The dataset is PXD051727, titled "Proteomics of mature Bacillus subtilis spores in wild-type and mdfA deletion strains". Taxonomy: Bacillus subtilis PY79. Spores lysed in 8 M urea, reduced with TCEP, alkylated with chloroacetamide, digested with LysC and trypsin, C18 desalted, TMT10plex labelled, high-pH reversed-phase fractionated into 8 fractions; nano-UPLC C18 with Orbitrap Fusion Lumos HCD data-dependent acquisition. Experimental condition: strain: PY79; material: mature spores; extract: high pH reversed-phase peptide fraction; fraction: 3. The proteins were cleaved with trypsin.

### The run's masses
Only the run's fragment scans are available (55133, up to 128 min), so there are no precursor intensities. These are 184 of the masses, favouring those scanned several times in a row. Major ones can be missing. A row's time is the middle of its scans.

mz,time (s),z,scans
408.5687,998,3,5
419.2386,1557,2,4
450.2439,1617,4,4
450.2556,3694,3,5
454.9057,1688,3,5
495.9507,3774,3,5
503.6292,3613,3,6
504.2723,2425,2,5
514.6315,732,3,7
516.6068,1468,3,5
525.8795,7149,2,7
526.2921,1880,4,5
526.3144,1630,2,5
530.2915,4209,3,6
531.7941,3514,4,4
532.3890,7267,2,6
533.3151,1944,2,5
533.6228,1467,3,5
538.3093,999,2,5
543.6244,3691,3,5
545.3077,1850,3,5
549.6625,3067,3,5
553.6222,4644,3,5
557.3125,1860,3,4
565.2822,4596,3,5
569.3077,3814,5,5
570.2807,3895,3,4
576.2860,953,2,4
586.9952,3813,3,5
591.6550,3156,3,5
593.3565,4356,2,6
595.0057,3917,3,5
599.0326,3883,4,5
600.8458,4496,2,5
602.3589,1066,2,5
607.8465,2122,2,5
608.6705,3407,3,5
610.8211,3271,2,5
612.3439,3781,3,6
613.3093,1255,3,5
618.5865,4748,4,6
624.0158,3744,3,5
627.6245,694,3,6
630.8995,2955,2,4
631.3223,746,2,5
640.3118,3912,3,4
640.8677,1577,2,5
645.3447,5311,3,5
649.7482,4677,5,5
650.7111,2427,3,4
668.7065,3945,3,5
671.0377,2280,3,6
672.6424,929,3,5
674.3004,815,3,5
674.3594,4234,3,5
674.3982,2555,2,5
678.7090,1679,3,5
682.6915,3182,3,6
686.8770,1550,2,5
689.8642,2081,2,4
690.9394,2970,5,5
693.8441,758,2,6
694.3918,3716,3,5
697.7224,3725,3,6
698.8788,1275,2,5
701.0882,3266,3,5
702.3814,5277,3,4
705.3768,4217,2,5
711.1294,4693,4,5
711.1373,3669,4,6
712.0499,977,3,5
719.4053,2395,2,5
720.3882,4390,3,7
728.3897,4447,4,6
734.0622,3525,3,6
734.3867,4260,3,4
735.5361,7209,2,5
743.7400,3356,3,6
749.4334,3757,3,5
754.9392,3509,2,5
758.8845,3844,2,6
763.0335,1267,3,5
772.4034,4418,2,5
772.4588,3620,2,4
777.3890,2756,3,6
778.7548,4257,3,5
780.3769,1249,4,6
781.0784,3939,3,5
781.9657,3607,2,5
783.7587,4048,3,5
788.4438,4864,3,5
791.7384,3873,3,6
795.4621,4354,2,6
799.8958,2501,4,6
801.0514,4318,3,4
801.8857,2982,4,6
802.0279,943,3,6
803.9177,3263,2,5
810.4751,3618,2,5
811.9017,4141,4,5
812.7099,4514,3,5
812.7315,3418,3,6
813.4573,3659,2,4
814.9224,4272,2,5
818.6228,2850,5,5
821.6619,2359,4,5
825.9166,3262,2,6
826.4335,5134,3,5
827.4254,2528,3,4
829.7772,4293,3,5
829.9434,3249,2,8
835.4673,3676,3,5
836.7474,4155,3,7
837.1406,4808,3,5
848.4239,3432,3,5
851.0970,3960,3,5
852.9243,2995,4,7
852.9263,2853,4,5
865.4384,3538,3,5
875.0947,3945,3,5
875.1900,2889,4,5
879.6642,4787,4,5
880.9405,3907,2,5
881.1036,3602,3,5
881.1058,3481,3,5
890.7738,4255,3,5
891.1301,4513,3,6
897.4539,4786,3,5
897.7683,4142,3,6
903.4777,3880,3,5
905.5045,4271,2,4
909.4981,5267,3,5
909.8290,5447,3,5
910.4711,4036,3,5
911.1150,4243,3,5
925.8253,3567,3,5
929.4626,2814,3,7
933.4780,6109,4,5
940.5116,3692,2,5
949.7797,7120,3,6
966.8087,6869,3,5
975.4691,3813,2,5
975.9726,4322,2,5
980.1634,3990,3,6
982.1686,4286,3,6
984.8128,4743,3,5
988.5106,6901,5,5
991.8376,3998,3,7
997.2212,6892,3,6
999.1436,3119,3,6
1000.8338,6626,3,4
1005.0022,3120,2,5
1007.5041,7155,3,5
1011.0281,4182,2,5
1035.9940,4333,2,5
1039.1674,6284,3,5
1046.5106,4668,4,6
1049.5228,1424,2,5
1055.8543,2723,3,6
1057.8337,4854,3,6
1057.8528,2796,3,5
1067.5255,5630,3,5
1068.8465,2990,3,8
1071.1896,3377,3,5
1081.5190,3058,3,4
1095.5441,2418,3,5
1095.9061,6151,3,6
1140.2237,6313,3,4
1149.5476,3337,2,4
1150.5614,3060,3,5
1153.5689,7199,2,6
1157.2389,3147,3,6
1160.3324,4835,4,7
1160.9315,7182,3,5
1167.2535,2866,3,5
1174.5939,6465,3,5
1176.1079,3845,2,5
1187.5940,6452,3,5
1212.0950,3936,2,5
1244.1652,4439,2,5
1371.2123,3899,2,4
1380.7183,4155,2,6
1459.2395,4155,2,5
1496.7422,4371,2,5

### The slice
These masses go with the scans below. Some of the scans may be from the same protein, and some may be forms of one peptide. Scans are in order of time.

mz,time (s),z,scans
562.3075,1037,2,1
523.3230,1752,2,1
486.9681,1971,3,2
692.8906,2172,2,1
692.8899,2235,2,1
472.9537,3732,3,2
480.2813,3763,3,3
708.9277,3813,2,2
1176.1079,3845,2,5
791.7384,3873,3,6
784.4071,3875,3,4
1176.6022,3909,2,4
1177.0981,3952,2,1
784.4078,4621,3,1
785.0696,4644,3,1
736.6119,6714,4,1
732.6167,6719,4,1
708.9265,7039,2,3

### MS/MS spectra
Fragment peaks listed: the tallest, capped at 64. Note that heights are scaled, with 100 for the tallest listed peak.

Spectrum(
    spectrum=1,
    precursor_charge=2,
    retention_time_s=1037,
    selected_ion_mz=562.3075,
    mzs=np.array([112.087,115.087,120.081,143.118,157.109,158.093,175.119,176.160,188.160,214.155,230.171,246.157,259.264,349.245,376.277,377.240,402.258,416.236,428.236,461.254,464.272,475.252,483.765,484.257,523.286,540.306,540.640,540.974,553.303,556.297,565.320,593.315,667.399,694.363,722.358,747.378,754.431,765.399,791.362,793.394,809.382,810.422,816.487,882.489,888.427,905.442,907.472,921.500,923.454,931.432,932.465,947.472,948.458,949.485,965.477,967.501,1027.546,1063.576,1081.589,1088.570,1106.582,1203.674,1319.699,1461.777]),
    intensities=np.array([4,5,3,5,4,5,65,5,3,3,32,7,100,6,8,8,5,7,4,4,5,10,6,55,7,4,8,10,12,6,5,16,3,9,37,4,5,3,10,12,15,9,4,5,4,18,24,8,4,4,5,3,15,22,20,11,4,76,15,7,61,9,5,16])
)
Best candidate: (tmt)-FSEEARR
Match probability: 99%
Other candidates: -
Protein: Chaperonin GroEL (groEL, P28598)
Peak identities:
112.09: imm. R-NH3
120.08: imm. F
157.11: y1-H2O
158.09: y1-NH3
175.12: y1
230.17: tag ion
349.25: a1
377.24: b1
402.26: y3
464.27: b2
475.25: b6^2
553.30: precursor-H2O^2
565.32: a3
593.32: b3
694.36: a4
722.36: b4
747.38: y6
765.40: a5
793.39: b5
932.47: b6-NH3

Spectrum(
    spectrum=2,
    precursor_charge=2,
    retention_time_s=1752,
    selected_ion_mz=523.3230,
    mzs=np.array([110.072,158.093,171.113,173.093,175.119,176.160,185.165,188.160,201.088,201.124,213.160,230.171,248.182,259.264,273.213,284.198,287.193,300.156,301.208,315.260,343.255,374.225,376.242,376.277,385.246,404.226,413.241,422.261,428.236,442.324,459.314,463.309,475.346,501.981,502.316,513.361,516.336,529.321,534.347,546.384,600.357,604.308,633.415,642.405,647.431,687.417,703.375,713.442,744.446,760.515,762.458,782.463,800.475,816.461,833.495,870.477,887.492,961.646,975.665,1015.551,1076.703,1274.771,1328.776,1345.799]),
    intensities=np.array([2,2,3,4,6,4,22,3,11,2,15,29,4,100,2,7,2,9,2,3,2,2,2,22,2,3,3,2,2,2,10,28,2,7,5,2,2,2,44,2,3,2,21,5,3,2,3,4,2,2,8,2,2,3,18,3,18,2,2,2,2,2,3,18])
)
Best candidate: LVAEVASK(tmt)
Match probability: 99%
Other candidates: -
Protein: Chaperonin GroEL (groEL, P28598)
Peak identities:
185.17: a2
213.16: b2
230.17: tag ion
284.20: b3
300.16: internal VAE
376.28: y1
385.25: a4
413.24: b4
463.31: y2
516.34: y3-H2O
534.35: y3
633.42: y4
744.45: y5-H2O
762.46: y5
833.50: y6

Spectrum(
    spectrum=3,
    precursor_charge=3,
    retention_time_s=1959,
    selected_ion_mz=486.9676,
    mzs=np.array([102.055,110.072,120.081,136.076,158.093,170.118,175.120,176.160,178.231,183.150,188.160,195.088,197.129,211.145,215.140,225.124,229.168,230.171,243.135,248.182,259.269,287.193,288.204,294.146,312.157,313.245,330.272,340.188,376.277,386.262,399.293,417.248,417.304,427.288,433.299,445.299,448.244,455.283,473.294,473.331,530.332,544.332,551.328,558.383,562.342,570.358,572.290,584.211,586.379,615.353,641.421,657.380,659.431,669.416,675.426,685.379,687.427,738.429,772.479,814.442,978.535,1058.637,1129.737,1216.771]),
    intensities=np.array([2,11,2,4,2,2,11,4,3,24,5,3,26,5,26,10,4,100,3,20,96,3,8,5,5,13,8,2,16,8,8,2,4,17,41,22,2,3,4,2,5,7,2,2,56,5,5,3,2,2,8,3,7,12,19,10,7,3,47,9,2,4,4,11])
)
Best candidate: EISK(tmt)PIEGK(tmt)
Match probability: 99%
Other candidates: -
Protein: Chaperonin GroEL (groEL, P28598)
Peak identities:
102.06: a1
215.14: a2
225.12: b2-H2O
230.17: tag ion
243.14: b2
312.16: b3-H2O
340.19: internal PIE
376.28: y1
433.30: y2
544.33: y3-H2O
558.38: internal ISK(tmt)
562.34: y3
659.43: a4
669.42: b4-H2O
675.43: y4
687.43: b4
772.48: y5
1129.74: y6
1216.77: y7

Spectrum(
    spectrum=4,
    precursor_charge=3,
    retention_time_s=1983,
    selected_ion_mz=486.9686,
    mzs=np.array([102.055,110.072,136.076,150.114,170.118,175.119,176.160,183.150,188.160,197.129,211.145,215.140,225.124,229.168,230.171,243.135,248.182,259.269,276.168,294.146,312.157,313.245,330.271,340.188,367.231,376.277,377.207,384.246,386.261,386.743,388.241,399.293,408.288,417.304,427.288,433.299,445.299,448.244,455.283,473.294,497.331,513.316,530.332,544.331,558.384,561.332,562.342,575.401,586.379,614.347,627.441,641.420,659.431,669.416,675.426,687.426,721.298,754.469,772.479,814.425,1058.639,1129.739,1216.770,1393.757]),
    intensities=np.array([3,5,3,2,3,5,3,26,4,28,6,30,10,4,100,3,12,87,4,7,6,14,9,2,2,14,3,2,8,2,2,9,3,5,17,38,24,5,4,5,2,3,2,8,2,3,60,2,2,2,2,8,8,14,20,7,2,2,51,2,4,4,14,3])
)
The same precursor as scan 3 and at about the same time. Recurring here: scan 3's b4, y1, y2, y3, y4, y5, y6 and y7.
Best candidate: EISK(tmt)PIEGK(tmt)
Match probability: 99%
Other candidates: -
Protein: Chaperonin GroEL (groEL, P28598)
Peak identities:
102.06: a1
215.14: a2
225.12: b2-H2O
230.17: tag ion
243.14: b2
312.16: b3-H2O
340.19: internal PIE
376.28: y1
386.74: y5^2
433.30: y2
544.33: y3-H2O
558.38: internal ISK(tmt)
562.34: y3
659.43: a4
669.42: b4-H2O
675.43: y4
687.43: b4
754.47: y5-H2O
772.48: y5
1129.74: y6
1216.77: y7

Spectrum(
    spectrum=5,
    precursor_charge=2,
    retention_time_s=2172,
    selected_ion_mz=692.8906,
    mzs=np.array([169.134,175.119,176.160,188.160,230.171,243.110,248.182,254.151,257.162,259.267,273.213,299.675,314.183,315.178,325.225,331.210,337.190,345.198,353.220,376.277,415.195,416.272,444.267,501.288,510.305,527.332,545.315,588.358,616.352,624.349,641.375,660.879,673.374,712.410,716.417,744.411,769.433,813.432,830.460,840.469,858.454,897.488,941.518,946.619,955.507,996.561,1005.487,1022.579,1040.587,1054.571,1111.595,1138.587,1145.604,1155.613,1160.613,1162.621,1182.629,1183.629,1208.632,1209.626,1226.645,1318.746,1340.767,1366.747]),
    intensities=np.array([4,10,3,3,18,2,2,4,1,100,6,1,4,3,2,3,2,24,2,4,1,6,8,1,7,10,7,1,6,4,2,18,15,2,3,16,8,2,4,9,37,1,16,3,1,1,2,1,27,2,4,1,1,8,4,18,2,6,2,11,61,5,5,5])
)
Best candidate: (tmt)-N(deam)VTAGANPVGVR
Match probability: 99%
Other candidates: -
Protein: Chaperonin GroEL (groEL, P28598)
Peak identities:
175.12: y1
230.17: tag ion
243.11: internal GAN
254.15: internal PVG
257.16: y2-NH3
314.18: y3-NH3
331.21: y3
345.20: b1
353.22: internal PVGV
416.27: a2
444.27: b2
510.31: y5-NH3
527.33: y5
545.32: b3
588.36: a4
616.35: b4
624.35: y6-NH3
641.38: y6
673.37: b5
712.41: y7
716.42: a6
744.41: b6
769.43: y8
830.46: a7
840.47: y9
858.45: b7
941.52: y10
955.51: b8
1022.58: y11-H2O
1040.59: y11
1054.57: b9
1111.60: b10

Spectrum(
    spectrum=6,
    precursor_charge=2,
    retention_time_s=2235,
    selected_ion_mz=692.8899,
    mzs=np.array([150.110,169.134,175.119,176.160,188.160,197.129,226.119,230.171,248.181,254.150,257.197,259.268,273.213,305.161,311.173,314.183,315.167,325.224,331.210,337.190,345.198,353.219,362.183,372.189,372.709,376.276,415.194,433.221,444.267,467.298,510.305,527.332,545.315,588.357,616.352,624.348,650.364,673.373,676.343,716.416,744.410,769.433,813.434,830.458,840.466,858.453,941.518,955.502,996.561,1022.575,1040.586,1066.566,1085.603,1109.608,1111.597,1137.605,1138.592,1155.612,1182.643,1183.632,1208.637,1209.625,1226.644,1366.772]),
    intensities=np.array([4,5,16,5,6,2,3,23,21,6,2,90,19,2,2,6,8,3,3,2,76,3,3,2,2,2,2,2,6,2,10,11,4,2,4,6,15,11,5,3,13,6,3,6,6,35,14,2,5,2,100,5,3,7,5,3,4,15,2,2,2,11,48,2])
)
The same precursor as scan 5. Recurring here: scan 5's b10, y1, y3, y5, y8, y9, y10 and y11.
Best candidate: (tmt)-N(deam)VTAGANPVGVR
Match probability: 99%
Other candidates: -
Protein: Chaperonin GroEL (groEL, P28598)
Peak identities:
169.13: internal PV-CO
175.12: y1
197.13: internal PV
230.17: tag ion
254.15: internal PVG
311.17: internal NPV
314.18: y3-NH3
331.21: y3
345.20: b1
353.22: internal PVGV
444.27: b2
510.31: y5-NH3
527.33: y5
545.32: b3
588.36: a4
616.35: b4
624.35: y6-NH3
673.37: b5
716.42: a6
744.41: b6
769.43: y8
830.46: a7
840.47: y9
858.45: b7
941.52: y10
955.50: b8
1022.58: y11-H2O
1040.59: y11
1111.60: b10

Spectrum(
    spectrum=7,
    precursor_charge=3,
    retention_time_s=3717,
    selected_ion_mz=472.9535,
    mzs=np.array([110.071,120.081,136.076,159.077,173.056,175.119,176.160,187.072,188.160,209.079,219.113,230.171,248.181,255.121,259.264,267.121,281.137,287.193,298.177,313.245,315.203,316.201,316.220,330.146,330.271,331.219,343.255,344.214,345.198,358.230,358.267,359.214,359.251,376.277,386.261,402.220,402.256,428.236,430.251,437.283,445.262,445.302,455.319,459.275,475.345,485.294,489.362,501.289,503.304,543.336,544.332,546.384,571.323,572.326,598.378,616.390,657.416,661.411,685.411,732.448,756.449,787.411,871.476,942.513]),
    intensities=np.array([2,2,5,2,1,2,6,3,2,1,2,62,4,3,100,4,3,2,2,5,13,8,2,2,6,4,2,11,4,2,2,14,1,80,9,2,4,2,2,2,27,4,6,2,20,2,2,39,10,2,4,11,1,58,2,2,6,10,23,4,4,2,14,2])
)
Best candidate: (tmt)-GVDALADAVK(tmt)
Match probability: 99%
Other candidates: -
Protein: Chaperonin GroEL (groEL, P28598)
Peak identities:
159.08: internal DA-CO
187.07: internal DA
230.17: tag ion
287.19: b1
358.27: a2
359.25: y1-NH3
376.28: y1
386.26: b2
475.35: y2
501.29: b3
544.33: a4
546.38: y3
572.33: b4
657.42: a5
661.41: y4
685.41: b5
732.45: y5
756.45: b6
871.48: b7
942.51: b8

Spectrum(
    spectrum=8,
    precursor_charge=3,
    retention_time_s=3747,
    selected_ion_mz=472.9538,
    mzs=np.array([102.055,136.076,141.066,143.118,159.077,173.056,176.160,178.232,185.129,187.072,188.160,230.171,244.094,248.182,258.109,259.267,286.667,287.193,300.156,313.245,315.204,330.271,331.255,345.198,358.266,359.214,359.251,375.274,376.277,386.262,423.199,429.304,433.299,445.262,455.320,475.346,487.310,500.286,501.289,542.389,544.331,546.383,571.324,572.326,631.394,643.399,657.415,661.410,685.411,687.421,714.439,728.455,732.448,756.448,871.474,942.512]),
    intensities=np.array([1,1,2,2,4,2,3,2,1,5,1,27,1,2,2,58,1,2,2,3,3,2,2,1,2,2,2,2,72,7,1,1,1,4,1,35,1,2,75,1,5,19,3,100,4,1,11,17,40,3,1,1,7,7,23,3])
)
The same precursor as scan 7. Shared peaks include scan 7's b6, b7, b8, y1, y2, y3, y4 and y5.
Best candidate: (tmt)-GVDALADAVK(tmt)
Match probability: 99%
Other candidates: -
Protein: Chaperonin GroEL (groEL, P28598)
Peak identities:
159.08: internal DA-CO
185.13: internal AL
187.07: internal DA
230.17: tag ion
258.11: internal ADA
287.19: b1
300.16: internal DAL
358.27: a2
359.25: y1-NH3
376.28: y1
386.26: b2
475.35: y2
501.29: b3
544.33: a4
546.38: y3
572.33: b4
643.40: y4-H2O
657.42: a5
661.41: y4
685.41: b5
714.44: y5-H2O
728.46: a6
732.45: y5
756.45: b6
871.47: b7
942.51: b8

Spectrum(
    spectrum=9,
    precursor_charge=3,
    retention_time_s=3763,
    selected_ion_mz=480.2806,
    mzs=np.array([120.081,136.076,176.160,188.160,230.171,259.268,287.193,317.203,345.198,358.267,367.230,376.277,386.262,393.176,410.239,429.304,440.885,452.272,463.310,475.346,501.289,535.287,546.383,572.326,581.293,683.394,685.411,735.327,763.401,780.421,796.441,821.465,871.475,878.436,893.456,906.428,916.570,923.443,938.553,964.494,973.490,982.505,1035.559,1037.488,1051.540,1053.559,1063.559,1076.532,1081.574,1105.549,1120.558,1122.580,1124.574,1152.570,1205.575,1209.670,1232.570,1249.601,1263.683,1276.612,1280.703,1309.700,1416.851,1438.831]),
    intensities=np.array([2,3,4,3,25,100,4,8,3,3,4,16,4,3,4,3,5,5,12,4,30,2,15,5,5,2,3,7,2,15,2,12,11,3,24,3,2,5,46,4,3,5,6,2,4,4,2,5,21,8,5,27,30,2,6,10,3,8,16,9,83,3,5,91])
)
Relative to scan 8, this peptide measures about 21.98 Da heavier. Shared peaks include scan 8's b1, b2, b3, b4, b5, y1, y2 and y3. Moved by the same mass: scan 8's b7 to 893.46, b8 to 964.49, y4 to 683.39.
Best candidate: (tmt)-GVDALADAVK(tmt) and a sodium ion in place of a proton (+21.982 Da), position not fixed by the fragments
Match probability: 90%
Other candidates: -
Protein: Chaperonin GroEL (groEL, P28598)
Peak identities:
230.17: tag ion
287.19: b1
358.27: a2
376.28: y1
386.26: b2
393.18: internal ALAD(na)
475.35: y2
501.29: b3
546.38: y3
572.33: b4
683.39: y4
685.41: b5
893.46: b7
938.55: y7
964.49: b8
1035.56: y8-H2O
1063.56: b9
1438.83: precursor

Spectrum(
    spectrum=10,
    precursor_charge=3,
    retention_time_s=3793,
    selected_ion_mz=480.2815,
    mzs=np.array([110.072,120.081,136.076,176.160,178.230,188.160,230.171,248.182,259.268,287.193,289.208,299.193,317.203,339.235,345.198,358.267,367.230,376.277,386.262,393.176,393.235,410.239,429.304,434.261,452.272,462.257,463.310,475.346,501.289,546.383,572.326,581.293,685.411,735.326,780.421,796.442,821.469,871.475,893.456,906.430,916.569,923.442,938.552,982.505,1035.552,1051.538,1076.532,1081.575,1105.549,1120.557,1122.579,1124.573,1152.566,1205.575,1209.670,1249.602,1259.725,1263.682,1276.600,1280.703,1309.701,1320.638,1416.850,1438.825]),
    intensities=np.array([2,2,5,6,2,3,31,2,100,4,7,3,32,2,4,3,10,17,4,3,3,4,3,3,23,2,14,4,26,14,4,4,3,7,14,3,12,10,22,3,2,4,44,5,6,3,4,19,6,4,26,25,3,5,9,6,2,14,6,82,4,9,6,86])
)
The same precursor as scan 9. The peaks in common include scan 9's b3, b4, b5, b7, y1, y2, y3 and y7.
Best candidate: (tmt)-GVDALADAVK(tmt) with a sodium ion in place of a proton (+21.982 Da) (unlocalised)
Match probability: 90%
Other candidates: -
Protein: Chaperonin GroEL (groEL, P28598)
Peak identities:
230.17: tag ion
287.19: b1
358.27: a2
376.28: y1
386.26: b2
434.26: y6^2
475.35: y2
501.29: b3
546.38: y3
572.33: b4
685.41: b5
893.46: b7
938.55: y7
1438.83: precursor

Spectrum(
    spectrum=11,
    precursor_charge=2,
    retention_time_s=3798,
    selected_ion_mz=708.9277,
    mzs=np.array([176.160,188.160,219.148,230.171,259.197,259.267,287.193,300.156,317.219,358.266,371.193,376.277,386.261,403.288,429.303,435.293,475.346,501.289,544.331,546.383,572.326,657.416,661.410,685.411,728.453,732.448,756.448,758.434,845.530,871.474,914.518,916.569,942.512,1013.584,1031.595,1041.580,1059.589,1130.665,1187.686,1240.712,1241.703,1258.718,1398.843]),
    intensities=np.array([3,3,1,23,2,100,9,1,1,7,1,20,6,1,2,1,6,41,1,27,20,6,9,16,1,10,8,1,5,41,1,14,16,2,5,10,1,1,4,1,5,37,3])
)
The same neutral mass as scan 8, at another charge. The peaks in common include that scan's b6, b7, b8, y1, y2, y3, y4 and y5.
Best candidate: (tmt)-GVDALADAVK(tmt)
Match probability: 99%
Other candidates: -
Protein: Chaperonin GroEL (groEL, P28598)
Peak identities:
230.17: tag ion
259.20: a1
287.19: b1
300.16: internal DAL
358.27: a2
371.19: internal DALA
376.28: y1
386.26: b2
475.35: y2
501.29: b3
544.33: a4
546.38: y3
572.33: b4
657.42: a5
661.41: y4
685.41: b5
728.45: a6
732.45: y5
756.45: b6
845.53: y6
871.47: b7
914.52: a8
916.57: y7
942.51: b8
1013.58: y8-H2O
1031.60: y8
1041.58: b9
1130.67: y9

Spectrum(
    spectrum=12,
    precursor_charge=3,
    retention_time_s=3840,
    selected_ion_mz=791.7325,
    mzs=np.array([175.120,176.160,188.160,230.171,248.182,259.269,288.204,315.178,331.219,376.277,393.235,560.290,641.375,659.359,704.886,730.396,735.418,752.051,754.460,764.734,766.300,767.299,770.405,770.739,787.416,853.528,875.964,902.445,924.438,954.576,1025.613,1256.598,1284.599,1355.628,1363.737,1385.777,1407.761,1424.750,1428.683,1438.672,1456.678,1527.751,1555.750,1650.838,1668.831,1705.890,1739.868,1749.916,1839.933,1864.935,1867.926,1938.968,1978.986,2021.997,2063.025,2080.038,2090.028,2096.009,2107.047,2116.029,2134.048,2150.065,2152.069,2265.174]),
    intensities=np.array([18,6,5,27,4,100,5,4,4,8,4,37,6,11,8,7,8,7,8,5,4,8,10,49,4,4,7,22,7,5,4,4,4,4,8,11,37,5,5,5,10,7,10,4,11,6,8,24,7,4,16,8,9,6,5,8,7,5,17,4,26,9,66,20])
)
Best candidate: (tmt)-TNDVAGDGTTTATVLAQAM(ox)IR and a sodium ion in place of a proton (+21.982 Da), position not fixed by the fragments
Match probability: 90%
Other candidates: -
Protein: Chaperonin GroEL (groEL, P28598)
Peak identities:
175.12: y1
230.17: tag ion
288.20: y2
331.22: b1
560.29: b3
641.38: y6-CH4SO
659.36: b4
730.40: b5
754.46: y7-CH4SO
770.41: precursor-CH4SO^3
787.42: b6
853.53: y8-CH4SO
954.58: y9-CH4SO
1025.61: y10-CH4SO
1256.60: a11
1284.60: b11
1355.63: b12
1385.78: y14-CH4SO
1428.68: a13
1438.67: b13-H2O
1456.68: b13
1527.75: a14
1555.75: b14
1650.84: y17-CH4SO
1668.83: b15
1739.87: b16
1749.92: y18-CH4SO
1839.93: a17
1864.94: y19-CH4SO
1867.93: b17
1938.97: b18
1978.99: y20-CH4SO
2022.00: b19-CH4SO

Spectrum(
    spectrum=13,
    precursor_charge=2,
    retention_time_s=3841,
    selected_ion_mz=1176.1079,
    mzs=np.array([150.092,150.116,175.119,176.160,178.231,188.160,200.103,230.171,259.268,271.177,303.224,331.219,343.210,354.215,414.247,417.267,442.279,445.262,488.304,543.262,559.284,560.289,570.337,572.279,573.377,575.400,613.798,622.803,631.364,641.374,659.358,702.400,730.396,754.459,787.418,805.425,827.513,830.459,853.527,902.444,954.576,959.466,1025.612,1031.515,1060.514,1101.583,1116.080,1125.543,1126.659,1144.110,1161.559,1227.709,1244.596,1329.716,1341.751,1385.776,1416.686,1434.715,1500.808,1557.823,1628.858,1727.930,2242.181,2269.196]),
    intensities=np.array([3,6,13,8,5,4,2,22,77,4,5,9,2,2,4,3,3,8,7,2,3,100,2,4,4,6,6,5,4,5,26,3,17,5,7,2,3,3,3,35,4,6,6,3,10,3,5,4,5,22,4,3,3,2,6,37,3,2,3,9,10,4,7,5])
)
Relative to scan 12, this peptide measures about 21.97 Da lighter. The peaks in common include scan 12's b1, b3, b4, b5, b6 and y1.
Best candidate: (tmt)-TNDVAGDGTTTATVLAQAM(ox)IR
Match probability: 99%
Other candidates: -
Protein: Chaperonin GroEL (groEL, P28598)
Peak identities:
175.12: y1
200.10: internal AQ
230.17: tag ion
271.18: y2-NH3
303.22: a1
331.22: b1
417.27: a2
442.28: y4-CH4SO
445.26: b2
543.26: b3-NH3
560.29: b3
570.34: y5-CH4SO
631.36: a4
641.37: y6-CH4SO
659.36: b4
702.40: a5
730.40: b5
754.46: y7-CH4SO
787.42: b6
853.53: y8-CH4SO
902.44: b7
954.58: y9-CH4SO
959.47: b8
1025.61: y10-CH4SO
1060.51: b9
1126.66: y11-CH4SO
1144.11: precursor-CH4SO^2
1161.56: b10
1227.71: y12-CH4SO
1244.60: b11-H2O
1385.78: y14-CH4SO
1416.69: b13-H2O
1500.81: y15-CH4SO
1557.82: y16-CH4SO
1628.86: y17-CH4SO
1727.93: y18-CH4SO

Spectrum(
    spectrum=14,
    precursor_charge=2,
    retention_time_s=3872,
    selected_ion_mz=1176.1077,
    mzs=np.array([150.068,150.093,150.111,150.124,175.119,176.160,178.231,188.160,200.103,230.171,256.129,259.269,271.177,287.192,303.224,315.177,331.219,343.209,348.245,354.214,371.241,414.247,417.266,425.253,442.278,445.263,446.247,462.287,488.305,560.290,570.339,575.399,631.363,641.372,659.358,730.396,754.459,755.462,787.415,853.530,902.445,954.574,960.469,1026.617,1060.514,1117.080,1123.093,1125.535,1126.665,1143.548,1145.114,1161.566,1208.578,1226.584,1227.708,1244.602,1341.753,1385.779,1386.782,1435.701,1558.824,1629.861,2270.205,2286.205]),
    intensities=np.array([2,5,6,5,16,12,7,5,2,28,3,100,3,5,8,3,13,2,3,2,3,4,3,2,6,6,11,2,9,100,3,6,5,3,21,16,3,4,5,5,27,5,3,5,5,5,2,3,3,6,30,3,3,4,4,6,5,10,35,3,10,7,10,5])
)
Same precursor as scan 13. The peaks in common include that scan's b3, b4, b5, b6, b7, b9, b10 and y1.
Best candidate: (tmt)-TNDVAGDGTTTATVLAQAM(ox)IR
Match probability: 99%
Other candidates: -
Protein: Chaperonin GroEL (groEL, P28598)
Peak identities:
175.12: y1
230.17: tag ion
271.18: y2-NH3
303.22: a1
331.22: b1
371.24: y3-CH4SO
417.27: a2
442.28: y4-CH4SO
445.26: b2
560.29: b3
570.34: y5-CH4SO
631.36: a4
641.37: y6-CH4SO
659.36: b4
730.40: b5
754.46: y7-CH4SO
787.42: b6
853.53: y8-CH4SO
902.45: b7
954.57: y9-CH4SO
1060.51: b9
1126.67: y11-CH4SO
1143.55: b10-H2O
1161.57: b10
1227.71: y12-CH4SO
1244.60: b11-H2O
1385.78: y14-CH4SO

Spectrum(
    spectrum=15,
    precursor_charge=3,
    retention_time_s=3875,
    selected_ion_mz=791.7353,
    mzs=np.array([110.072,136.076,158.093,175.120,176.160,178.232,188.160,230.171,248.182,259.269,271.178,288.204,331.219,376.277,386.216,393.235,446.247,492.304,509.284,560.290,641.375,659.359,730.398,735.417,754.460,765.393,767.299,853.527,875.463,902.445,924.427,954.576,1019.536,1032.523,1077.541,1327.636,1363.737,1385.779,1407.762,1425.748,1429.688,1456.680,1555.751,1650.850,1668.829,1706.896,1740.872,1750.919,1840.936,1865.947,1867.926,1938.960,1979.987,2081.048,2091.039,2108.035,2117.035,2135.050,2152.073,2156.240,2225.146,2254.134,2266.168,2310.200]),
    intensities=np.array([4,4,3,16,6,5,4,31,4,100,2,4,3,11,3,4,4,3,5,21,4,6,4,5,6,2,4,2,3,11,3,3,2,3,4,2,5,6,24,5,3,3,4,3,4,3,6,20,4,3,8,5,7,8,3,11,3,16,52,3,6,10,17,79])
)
Best candidate: (tmt)-TNDVAGDGTTTATVLAQAM(ox)IR with a sodium ion in place of a proton (+21.982 Da) (unlocalised)
Match probability: 40%
Other candidates: none of these (60%)
Protein: Chaperonin GroEL (groEL, P28598), if the peptide is right
Peak identities:
158.09: y1-NH3
175.12: y1
230.17: tag ion
271.18: y2-NH3
288.20: y2
331.22: b1
560.29: b3
641.38: y6-CH4SO
659.36: b4
730.40: b5
754.46: y7-CH4SO
853.53: y8-CH4SO
924.43: b7
954.58: y9-CH4SO
1385.78: y14-CH4SO
1456.68: b13
1555.75: b14
1650.85: y17-CH4SO
1668.83: b15
1867.93: b17
1938.96: b18

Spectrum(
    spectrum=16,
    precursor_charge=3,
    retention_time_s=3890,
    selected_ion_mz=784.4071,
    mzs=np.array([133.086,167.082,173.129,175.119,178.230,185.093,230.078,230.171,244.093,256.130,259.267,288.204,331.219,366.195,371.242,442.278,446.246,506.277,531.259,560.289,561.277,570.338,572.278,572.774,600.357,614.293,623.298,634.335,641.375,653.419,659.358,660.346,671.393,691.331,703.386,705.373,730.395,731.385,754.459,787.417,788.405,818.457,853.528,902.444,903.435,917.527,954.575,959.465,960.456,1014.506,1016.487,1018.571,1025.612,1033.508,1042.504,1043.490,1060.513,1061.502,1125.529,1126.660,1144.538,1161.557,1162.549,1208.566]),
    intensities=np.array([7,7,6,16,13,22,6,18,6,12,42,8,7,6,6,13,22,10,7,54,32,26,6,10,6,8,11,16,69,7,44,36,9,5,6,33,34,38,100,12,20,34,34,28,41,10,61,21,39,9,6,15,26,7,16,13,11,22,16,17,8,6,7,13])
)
The same neutral mass as scan 14, at another charge and at about the same time. Recurring here: scan 14's b3, b4, b5, b6, b7, b9, b10 and y1.
Best candidate: (tmt)-TNDVAGDGTTTATVLAQAM(ox)IR
Match probability: 99%
Other candidates: -
Protein: Chaperonin GroEL (groEL, P28598)
Peak identities:
175.12: y1
230.08: internal GDG
230.17: tag ion
244.09: internal AGD
288.20: y2
331.22: b1
371.24: y3-CH4SO
442.28: y4-CH4SO
506.28: y4
560.29: b3
570.34: y5-CH4SO
634.34: y5
641.38: y6-CH4SO
659.36: b4
705.37: y6
730.40: b5
754.46: y7-CH4SO
787.42: b6
818.46: y7
853.53: y8-CH4SO
902.44: b7
917.53: y8
954.58: y9-CH4SO
959.47: b8
1018.57: y9
1025.61: y10-CH4SO
1042.50: b9-H2O
1043.49: b9-NH3
1060.51: b9
1126.66: y11-CH4SO
1144.54: b10-NH3
1161.56: b10

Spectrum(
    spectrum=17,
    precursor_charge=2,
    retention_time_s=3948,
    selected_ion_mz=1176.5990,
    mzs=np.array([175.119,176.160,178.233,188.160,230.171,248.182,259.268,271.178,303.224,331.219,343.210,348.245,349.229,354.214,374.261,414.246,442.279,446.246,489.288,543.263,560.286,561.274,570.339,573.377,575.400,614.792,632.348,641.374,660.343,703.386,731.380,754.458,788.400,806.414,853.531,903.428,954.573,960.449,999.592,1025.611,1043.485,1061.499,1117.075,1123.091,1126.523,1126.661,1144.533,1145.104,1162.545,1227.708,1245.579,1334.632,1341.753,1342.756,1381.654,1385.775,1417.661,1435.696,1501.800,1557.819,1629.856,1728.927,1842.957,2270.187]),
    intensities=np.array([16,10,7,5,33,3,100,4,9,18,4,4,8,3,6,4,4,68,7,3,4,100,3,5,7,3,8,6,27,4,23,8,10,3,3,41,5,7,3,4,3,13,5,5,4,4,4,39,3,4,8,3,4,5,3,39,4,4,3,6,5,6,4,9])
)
Compared with scan 13, this peptide measures about 0.98 Da heavier. The peaks in common include that scan's b1 and y1. Moved by the same mass: scan 13's b2 to 446.25, b3 to 561.27, b4 to 660.34, b5 to 731.38, b6 to 788.40.
Best candidate: (tmt)-TN(deam)DVAGDGTTTATVLAQAM(ox)IR
Match probability: 99%
Other candidates: -
Protein: Chaperonin GroEL (groEL, P28598)
Peak identities:
175.12: y1
230.17: tag ion
271.18: y2-NH3
303.22: a1
331.22: b1
442.28: y4-CH4SO
446.25: b2
543.26: b3-H2O
561.27: b3
570.34: y5-CH4SO
632.35: a4
641.37: y6-CH4SO
660.34: b4
703.39: a5
731.38: b5
754.46: y7-CH4SO
788.40: b6
853.53: y8-CH4SO
903.43: b7
954.57: y9-CH4SO
960.45: b8
1025.61: y10-CH4SO
1043.49: b9-H2O
1061.50: b9
1126.66: y11-CH4SO
1144.53: b10-H2O
1162.55: b10
1227.71: y12-CH4SO
1245.58: b11-H2O
1334.63: b12
1385.78: y14-CH4SO
1417.66: b13-H2O
1557.82: y16-CH4SO
1842.96: y19-CH4SO

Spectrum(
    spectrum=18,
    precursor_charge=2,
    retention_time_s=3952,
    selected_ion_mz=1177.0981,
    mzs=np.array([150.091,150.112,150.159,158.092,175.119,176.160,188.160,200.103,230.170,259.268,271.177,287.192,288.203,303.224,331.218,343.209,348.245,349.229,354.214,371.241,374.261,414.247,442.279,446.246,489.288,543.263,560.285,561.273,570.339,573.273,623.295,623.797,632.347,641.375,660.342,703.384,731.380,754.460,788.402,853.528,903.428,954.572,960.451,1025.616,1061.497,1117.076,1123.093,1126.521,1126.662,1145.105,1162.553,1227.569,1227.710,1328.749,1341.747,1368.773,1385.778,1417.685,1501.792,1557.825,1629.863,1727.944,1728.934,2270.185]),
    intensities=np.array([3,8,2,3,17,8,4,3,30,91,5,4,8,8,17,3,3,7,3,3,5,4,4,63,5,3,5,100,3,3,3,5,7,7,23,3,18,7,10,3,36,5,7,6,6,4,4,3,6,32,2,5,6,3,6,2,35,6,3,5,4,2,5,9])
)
Best candidate: (tmt)-TN(deam)DVAGDGTTTATVLAQAM(ox)IR with an M+1 precursor
Match probability: 85%
Other candidates: none of these (15%)
Protein: Chaperonin GroEL (groEL, P28598)
Peak identities:
158.09: y1-NH3
175.12: y1
200.10: internal AQ
230.17: tag ion
271.18: y2-NH3
288.20: y2
303.22: a1
331.22: b1
371.24: y3-CH4SO
442.28: y4-CH4SO
446.25: b2
543.26: b3-H2O
561.27: b3
570.34: y5-CH4SO
632.35: a4
641.38: y6-CH4SO
660.34: b4
703.38: a5
731.38: b5
754.46: y7-CH4SO
788.40: b6
853.53: y8-CH4SO
903.43: b7
954.57: y9-CH4SO
960.45: b8
1025.62: y10-CH4SO
1061.50: b9
1126.66: y11-CH4SO
1162.55: b10
1227.71: y12-CH4SO
1328.75: y13-CH4SO
1385.78: y14-CH4SO
1557.83: y16-CH4SO
1727.94: y18-CH4SO
1728.93: y18-CH4SO 13C

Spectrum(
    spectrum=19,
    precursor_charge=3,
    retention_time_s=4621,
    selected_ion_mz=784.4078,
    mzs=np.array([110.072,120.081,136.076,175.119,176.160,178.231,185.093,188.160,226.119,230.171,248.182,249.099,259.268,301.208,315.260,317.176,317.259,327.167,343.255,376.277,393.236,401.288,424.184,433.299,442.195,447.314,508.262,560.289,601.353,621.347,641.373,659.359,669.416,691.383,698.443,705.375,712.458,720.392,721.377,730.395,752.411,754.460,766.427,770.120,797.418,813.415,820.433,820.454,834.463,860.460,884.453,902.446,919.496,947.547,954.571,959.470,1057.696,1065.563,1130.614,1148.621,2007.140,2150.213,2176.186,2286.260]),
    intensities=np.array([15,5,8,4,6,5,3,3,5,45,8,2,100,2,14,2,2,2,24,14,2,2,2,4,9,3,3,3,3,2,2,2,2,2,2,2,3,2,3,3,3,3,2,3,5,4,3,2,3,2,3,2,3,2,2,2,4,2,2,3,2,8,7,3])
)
The same neutral mass as scan 13, in a different charge state, but 13 min later. The peaks in common include that scan's b3, b4, b5, b7, b8 and y1.
Best candidate: (tmt)-TNDVAGDGTTTATVLAQAM(ox)IR
Match probability: 90%
Other candidates: -
Protein: Chaperonin GroEL (groEL, P28598)
Peak identities:
175.12: y1
230.17: tag ion
560.29: b3
641.37: y6-CH4SO
659.36: b4
705.38: y6
730.40: b5
754.46: y7-CH4SO
902.45: b7
959.47: b8

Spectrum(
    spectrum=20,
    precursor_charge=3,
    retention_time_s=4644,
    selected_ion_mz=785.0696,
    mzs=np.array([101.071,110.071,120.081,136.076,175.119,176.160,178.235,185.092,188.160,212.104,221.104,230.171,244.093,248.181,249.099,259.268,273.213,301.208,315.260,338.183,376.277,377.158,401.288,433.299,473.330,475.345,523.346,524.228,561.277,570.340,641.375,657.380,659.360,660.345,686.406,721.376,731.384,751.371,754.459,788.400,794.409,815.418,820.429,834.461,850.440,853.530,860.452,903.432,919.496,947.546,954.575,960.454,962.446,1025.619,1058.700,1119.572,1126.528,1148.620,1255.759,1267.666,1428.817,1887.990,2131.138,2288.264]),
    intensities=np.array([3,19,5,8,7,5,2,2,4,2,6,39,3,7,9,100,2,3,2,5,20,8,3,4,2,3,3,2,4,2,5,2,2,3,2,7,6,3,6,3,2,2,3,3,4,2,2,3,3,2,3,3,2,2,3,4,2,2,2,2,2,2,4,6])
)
Best candidate: (tmt)-TN(deam)DVAGDGTTTATVLAQAM(ox)IR with an M+1 precursor
Match probability: 60%
Other candidates: none of these (40%)
Protein: Chaperonin GroEL (groEL, P28598), if the peptide is right
Peak identities:
101.07: imm. Q
175.12: y1
230.17: tag ion
561.28: b3
570.34: y5-CH4SO
641.38: y6-CH4SO
660.35: b4
731.38: b5
754.46: y7-CH4SO
788.40: b6
853.53: y8-CH4SO
903.43: b7
954.58: y9-CH4SO
960.45: b8
1025.62: y10-CH4SO

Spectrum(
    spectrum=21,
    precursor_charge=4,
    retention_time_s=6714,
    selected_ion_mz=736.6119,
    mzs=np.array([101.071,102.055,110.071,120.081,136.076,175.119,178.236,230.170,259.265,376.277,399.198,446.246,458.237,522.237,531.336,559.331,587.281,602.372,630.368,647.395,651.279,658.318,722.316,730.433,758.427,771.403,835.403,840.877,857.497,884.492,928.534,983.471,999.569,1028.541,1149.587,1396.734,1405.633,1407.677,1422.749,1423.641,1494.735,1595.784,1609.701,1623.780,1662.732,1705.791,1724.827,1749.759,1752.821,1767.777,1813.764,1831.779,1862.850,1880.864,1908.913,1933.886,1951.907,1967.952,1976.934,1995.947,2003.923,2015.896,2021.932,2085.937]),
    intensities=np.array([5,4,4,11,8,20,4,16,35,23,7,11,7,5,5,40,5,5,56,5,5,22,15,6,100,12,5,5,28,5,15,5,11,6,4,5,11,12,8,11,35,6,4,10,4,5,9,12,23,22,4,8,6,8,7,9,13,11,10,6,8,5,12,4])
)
Best candidate: (tmt)-ESIAQVAAISAADEEVGSLIAEAM(ox)ER + a potassium ion in place of a proton (+37.956 Da) (site open)
Match probability: 90%
Other candidates: -
Protein: Chaperonin GroEL (groEL, P28598)
Peak identities:
101.07: imm. Q
102.06: imm. E
175.12: y1
230.17: tag ion
446.25: b2
458.24: y4-CH4SO
522.24: y4
531.34: a3
559.33: b3
587.28: y5-CH4SO
602.37: a4
630.37: b4
651.28: y5
658.32: y6-CH4SO
722.32: y6
730.43: a5
758.43: b5
771.40: y7-CH4SO
835.40: y7
857.50: b6
884.49: y8-CH4SO
928.53: b7
999.57: b8
1028.54: y10-CH4SO
1494.74: b13
1595.78: a14
1623.78: b14
1724.83: a15
1752.82: b15
1767.78: y17-CH4SO
1813.76: y17-H2O
1831.78: y17
1880.86: y18-CH4SO
1908.91: b17
1951.91: y19-CH4SO
1967.95: a18
1995.95: b18
2015.90: y19

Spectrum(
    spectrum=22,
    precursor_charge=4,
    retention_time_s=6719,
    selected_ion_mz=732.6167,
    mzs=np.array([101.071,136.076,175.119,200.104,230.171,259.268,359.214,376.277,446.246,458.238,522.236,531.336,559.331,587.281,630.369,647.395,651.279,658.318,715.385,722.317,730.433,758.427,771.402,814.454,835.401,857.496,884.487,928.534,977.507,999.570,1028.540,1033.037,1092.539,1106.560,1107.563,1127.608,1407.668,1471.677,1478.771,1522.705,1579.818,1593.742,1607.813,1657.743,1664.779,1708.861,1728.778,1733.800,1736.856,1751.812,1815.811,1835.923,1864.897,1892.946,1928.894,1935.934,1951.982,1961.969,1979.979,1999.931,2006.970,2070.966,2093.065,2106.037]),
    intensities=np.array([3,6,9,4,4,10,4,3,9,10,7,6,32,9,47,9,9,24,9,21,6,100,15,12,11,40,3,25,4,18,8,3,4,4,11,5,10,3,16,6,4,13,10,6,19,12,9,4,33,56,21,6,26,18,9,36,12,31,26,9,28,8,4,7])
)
Against scan 21, the neutral mass is about 15.98 Da lighter. Recurring here: that scan's b6, b7, b8, y1, y4, y5, y6 and y7. Moved by the same mass: scan 21's b14 to 1607.81, b15 to 1736.86, b17 to 1892.95, b18 to 1979.98, y17 to 1815.81.
Best candidate: (tmt)-ESIAQVAAISAADEEVGSLIAEAM(ox)ER with a sodium ion in place of a proton (+21.982 Da) (unlocalised)
Match probability: 90%
Other candidates: -
Protein: Chaperonin GroEL (groEL, P28598)
Peak identities:
101.07: imm. Q
175.12: y1
200.10: internal AQ
230.17: tag ion
359.21: b1
446.25: b2
458.24: y4-CH4SO
522.24: y4
531.34: a3
559.33: b3
587.28: y5-CH4SO
630.37: b4
651.28: y5
658.32: y6-CH4SO
722.32: y6
730.43: a5
758.43: b5
771.40: y7-CH4SO
835.40: y7
857.50: b6
884.49: y8-CH4SO
928.53: b7
999.57: b8
1028.54: y10-CH4SO
1092.54: y10
1127.61: y11-CH4SO
1407.67: y13-CH4SO
1471.68: y13
1522.71: y14-CH4SO
1579.82: a14
1593.74: y15-CH4SO
1607.81: b14
1657.74: y15
1664.78: y16-CH4SO
1708.86: a15
1728.78: y16
1736.86: b15
1751.81: y17-CH4SO
1815.81: y17
1835.92: b16
1864.90: y18-CH4SO
1892.95: b17
1928.89: y18
1935.93: y19-CH4SO
1951.98: a18
1961.97: b18-H2O
1979.98: b18
1999.93: y19
2006.97: y20-CH4SO
2070.97: y20
2093.07: b19
2106.04: y21-CH4SO

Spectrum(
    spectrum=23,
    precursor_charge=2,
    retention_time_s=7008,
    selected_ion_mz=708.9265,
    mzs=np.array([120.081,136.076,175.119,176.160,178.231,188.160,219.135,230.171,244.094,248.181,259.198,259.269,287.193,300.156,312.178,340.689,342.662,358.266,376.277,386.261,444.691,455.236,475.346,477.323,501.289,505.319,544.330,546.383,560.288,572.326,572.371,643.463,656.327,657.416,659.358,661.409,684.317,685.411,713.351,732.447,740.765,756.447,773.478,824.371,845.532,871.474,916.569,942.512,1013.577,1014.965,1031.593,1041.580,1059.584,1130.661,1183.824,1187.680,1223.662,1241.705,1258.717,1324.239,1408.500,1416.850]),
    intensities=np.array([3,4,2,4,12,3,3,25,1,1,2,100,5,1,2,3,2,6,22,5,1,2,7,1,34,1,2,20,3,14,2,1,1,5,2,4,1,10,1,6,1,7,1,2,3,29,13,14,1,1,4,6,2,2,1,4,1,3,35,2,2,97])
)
Same neutral mass as scan 7, at another charge, but 55 min later. Recurring here: scan 7's b6, b7, b8, y1, y2, y3, y4 and y5.
Best candidate: (tmt)-GVDALADAVK(tmt)
Match probability: 99%
Other candidates: -
Protein: Chaperonin GroEL (groEL, P28598)
Peak identities:
230.17: tag ion
259.20: a1
287.19: b1
300.16: internal DAL
358.27: a2
376.28: y1
386.26: b2
475.35: y2
501.29: b3
544.33: a4
546.38: y3
572.33: b4
657.42: a5
661.41: y4
685.41: b5
732.45: y5
756.45: b6
845.53: y6
871.47: b7
916.57: y7
942.51: b8
1013.58: y8-H2O
1031.59: y8
1041.58: b9
1130.66: y9
1416.85: precursor

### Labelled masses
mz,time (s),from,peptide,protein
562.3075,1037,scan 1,(tmt)-FSEEARR,groEL
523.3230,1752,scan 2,LVAEVASK(tmt),groEL
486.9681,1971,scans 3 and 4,EISK(tmt)PIEGK(tmt),groEL
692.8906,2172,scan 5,(tmt)-N(deam)VTAGANPVGVR,groEL
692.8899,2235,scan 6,(tmt)-N(deam)VTAGANPVGVR,groEL
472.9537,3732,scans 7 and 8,(tmt)-GVDALADAVK(tmt),groEL
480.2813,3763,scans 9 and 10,"(tmt)-GVDALADAVK(tmt) and a sodium ion in place of a proton (+21.982 Da), position not fixed by the fragments",groEL
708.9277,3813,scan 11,(tmt)-GVDALADAVK(tmt),groEL
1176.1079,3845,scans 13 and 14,(tmt)-TNDVAGDGTTTATVLAQAM(ox)IR,groEL
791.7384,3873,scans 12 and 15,(tmt)-TNDVAGDGTTTATVLAQAM(ox)IR + a sodium ion in place of a proton (+21.982 Da) (site open),groEL
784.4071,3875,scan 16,(tmt)-TNDVAGDGTTTATVLAQAM(ox)IR,groEL
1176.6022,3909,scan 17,(tmt)-TN(deam)DVAGDGTTTATVLAQAM(ox)IR,groEL
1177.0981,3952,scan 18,(tmt)-TN(deam)DVAGDGTTTATVLAQAM(ox)IR with an M+1 precursor,groEL
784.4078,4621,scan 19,(tmt)-TNDVAGDGTTTATVLAQAM(ox)IR,groEL
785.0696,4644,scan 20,(tmt)-TN(deam)DVAGDGTTTATVLAQAM(ox)IR with an M+1 precursor (uncertain),"groEL, if the peptide is right"
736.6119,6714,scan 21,(tmt)-ESIAQVAAISAADEEVGSLIAEAM(ox)ER with a potassium ion in place of a proton (+37.956 Da) (unlocalised),groEL
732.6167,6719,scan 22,"(tmt)-ESIAQVAAISAADEEVGSLIAEAM(ox)ER, carrying a sodium ion in place of a proton (+21.982 Da) at an undetermined site",groEL
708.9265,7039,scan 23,(tmt)-GVDALADAVK(tmt),groEL

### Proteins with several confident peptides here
- Scans 1, 2, 3, 4, 5, 6, 7, 8, 9, 10, 11, 12, 13, 14, 16, 17, 18, 19, 21, 22 and 23: 7 peptides of Chaperonin GroEL (groEL, P28598). These scans cover residues 7-13, 18-27, 72-100, 105-116 and 132-166 of its 544 residues. Scans 15 and 20 may belong here too.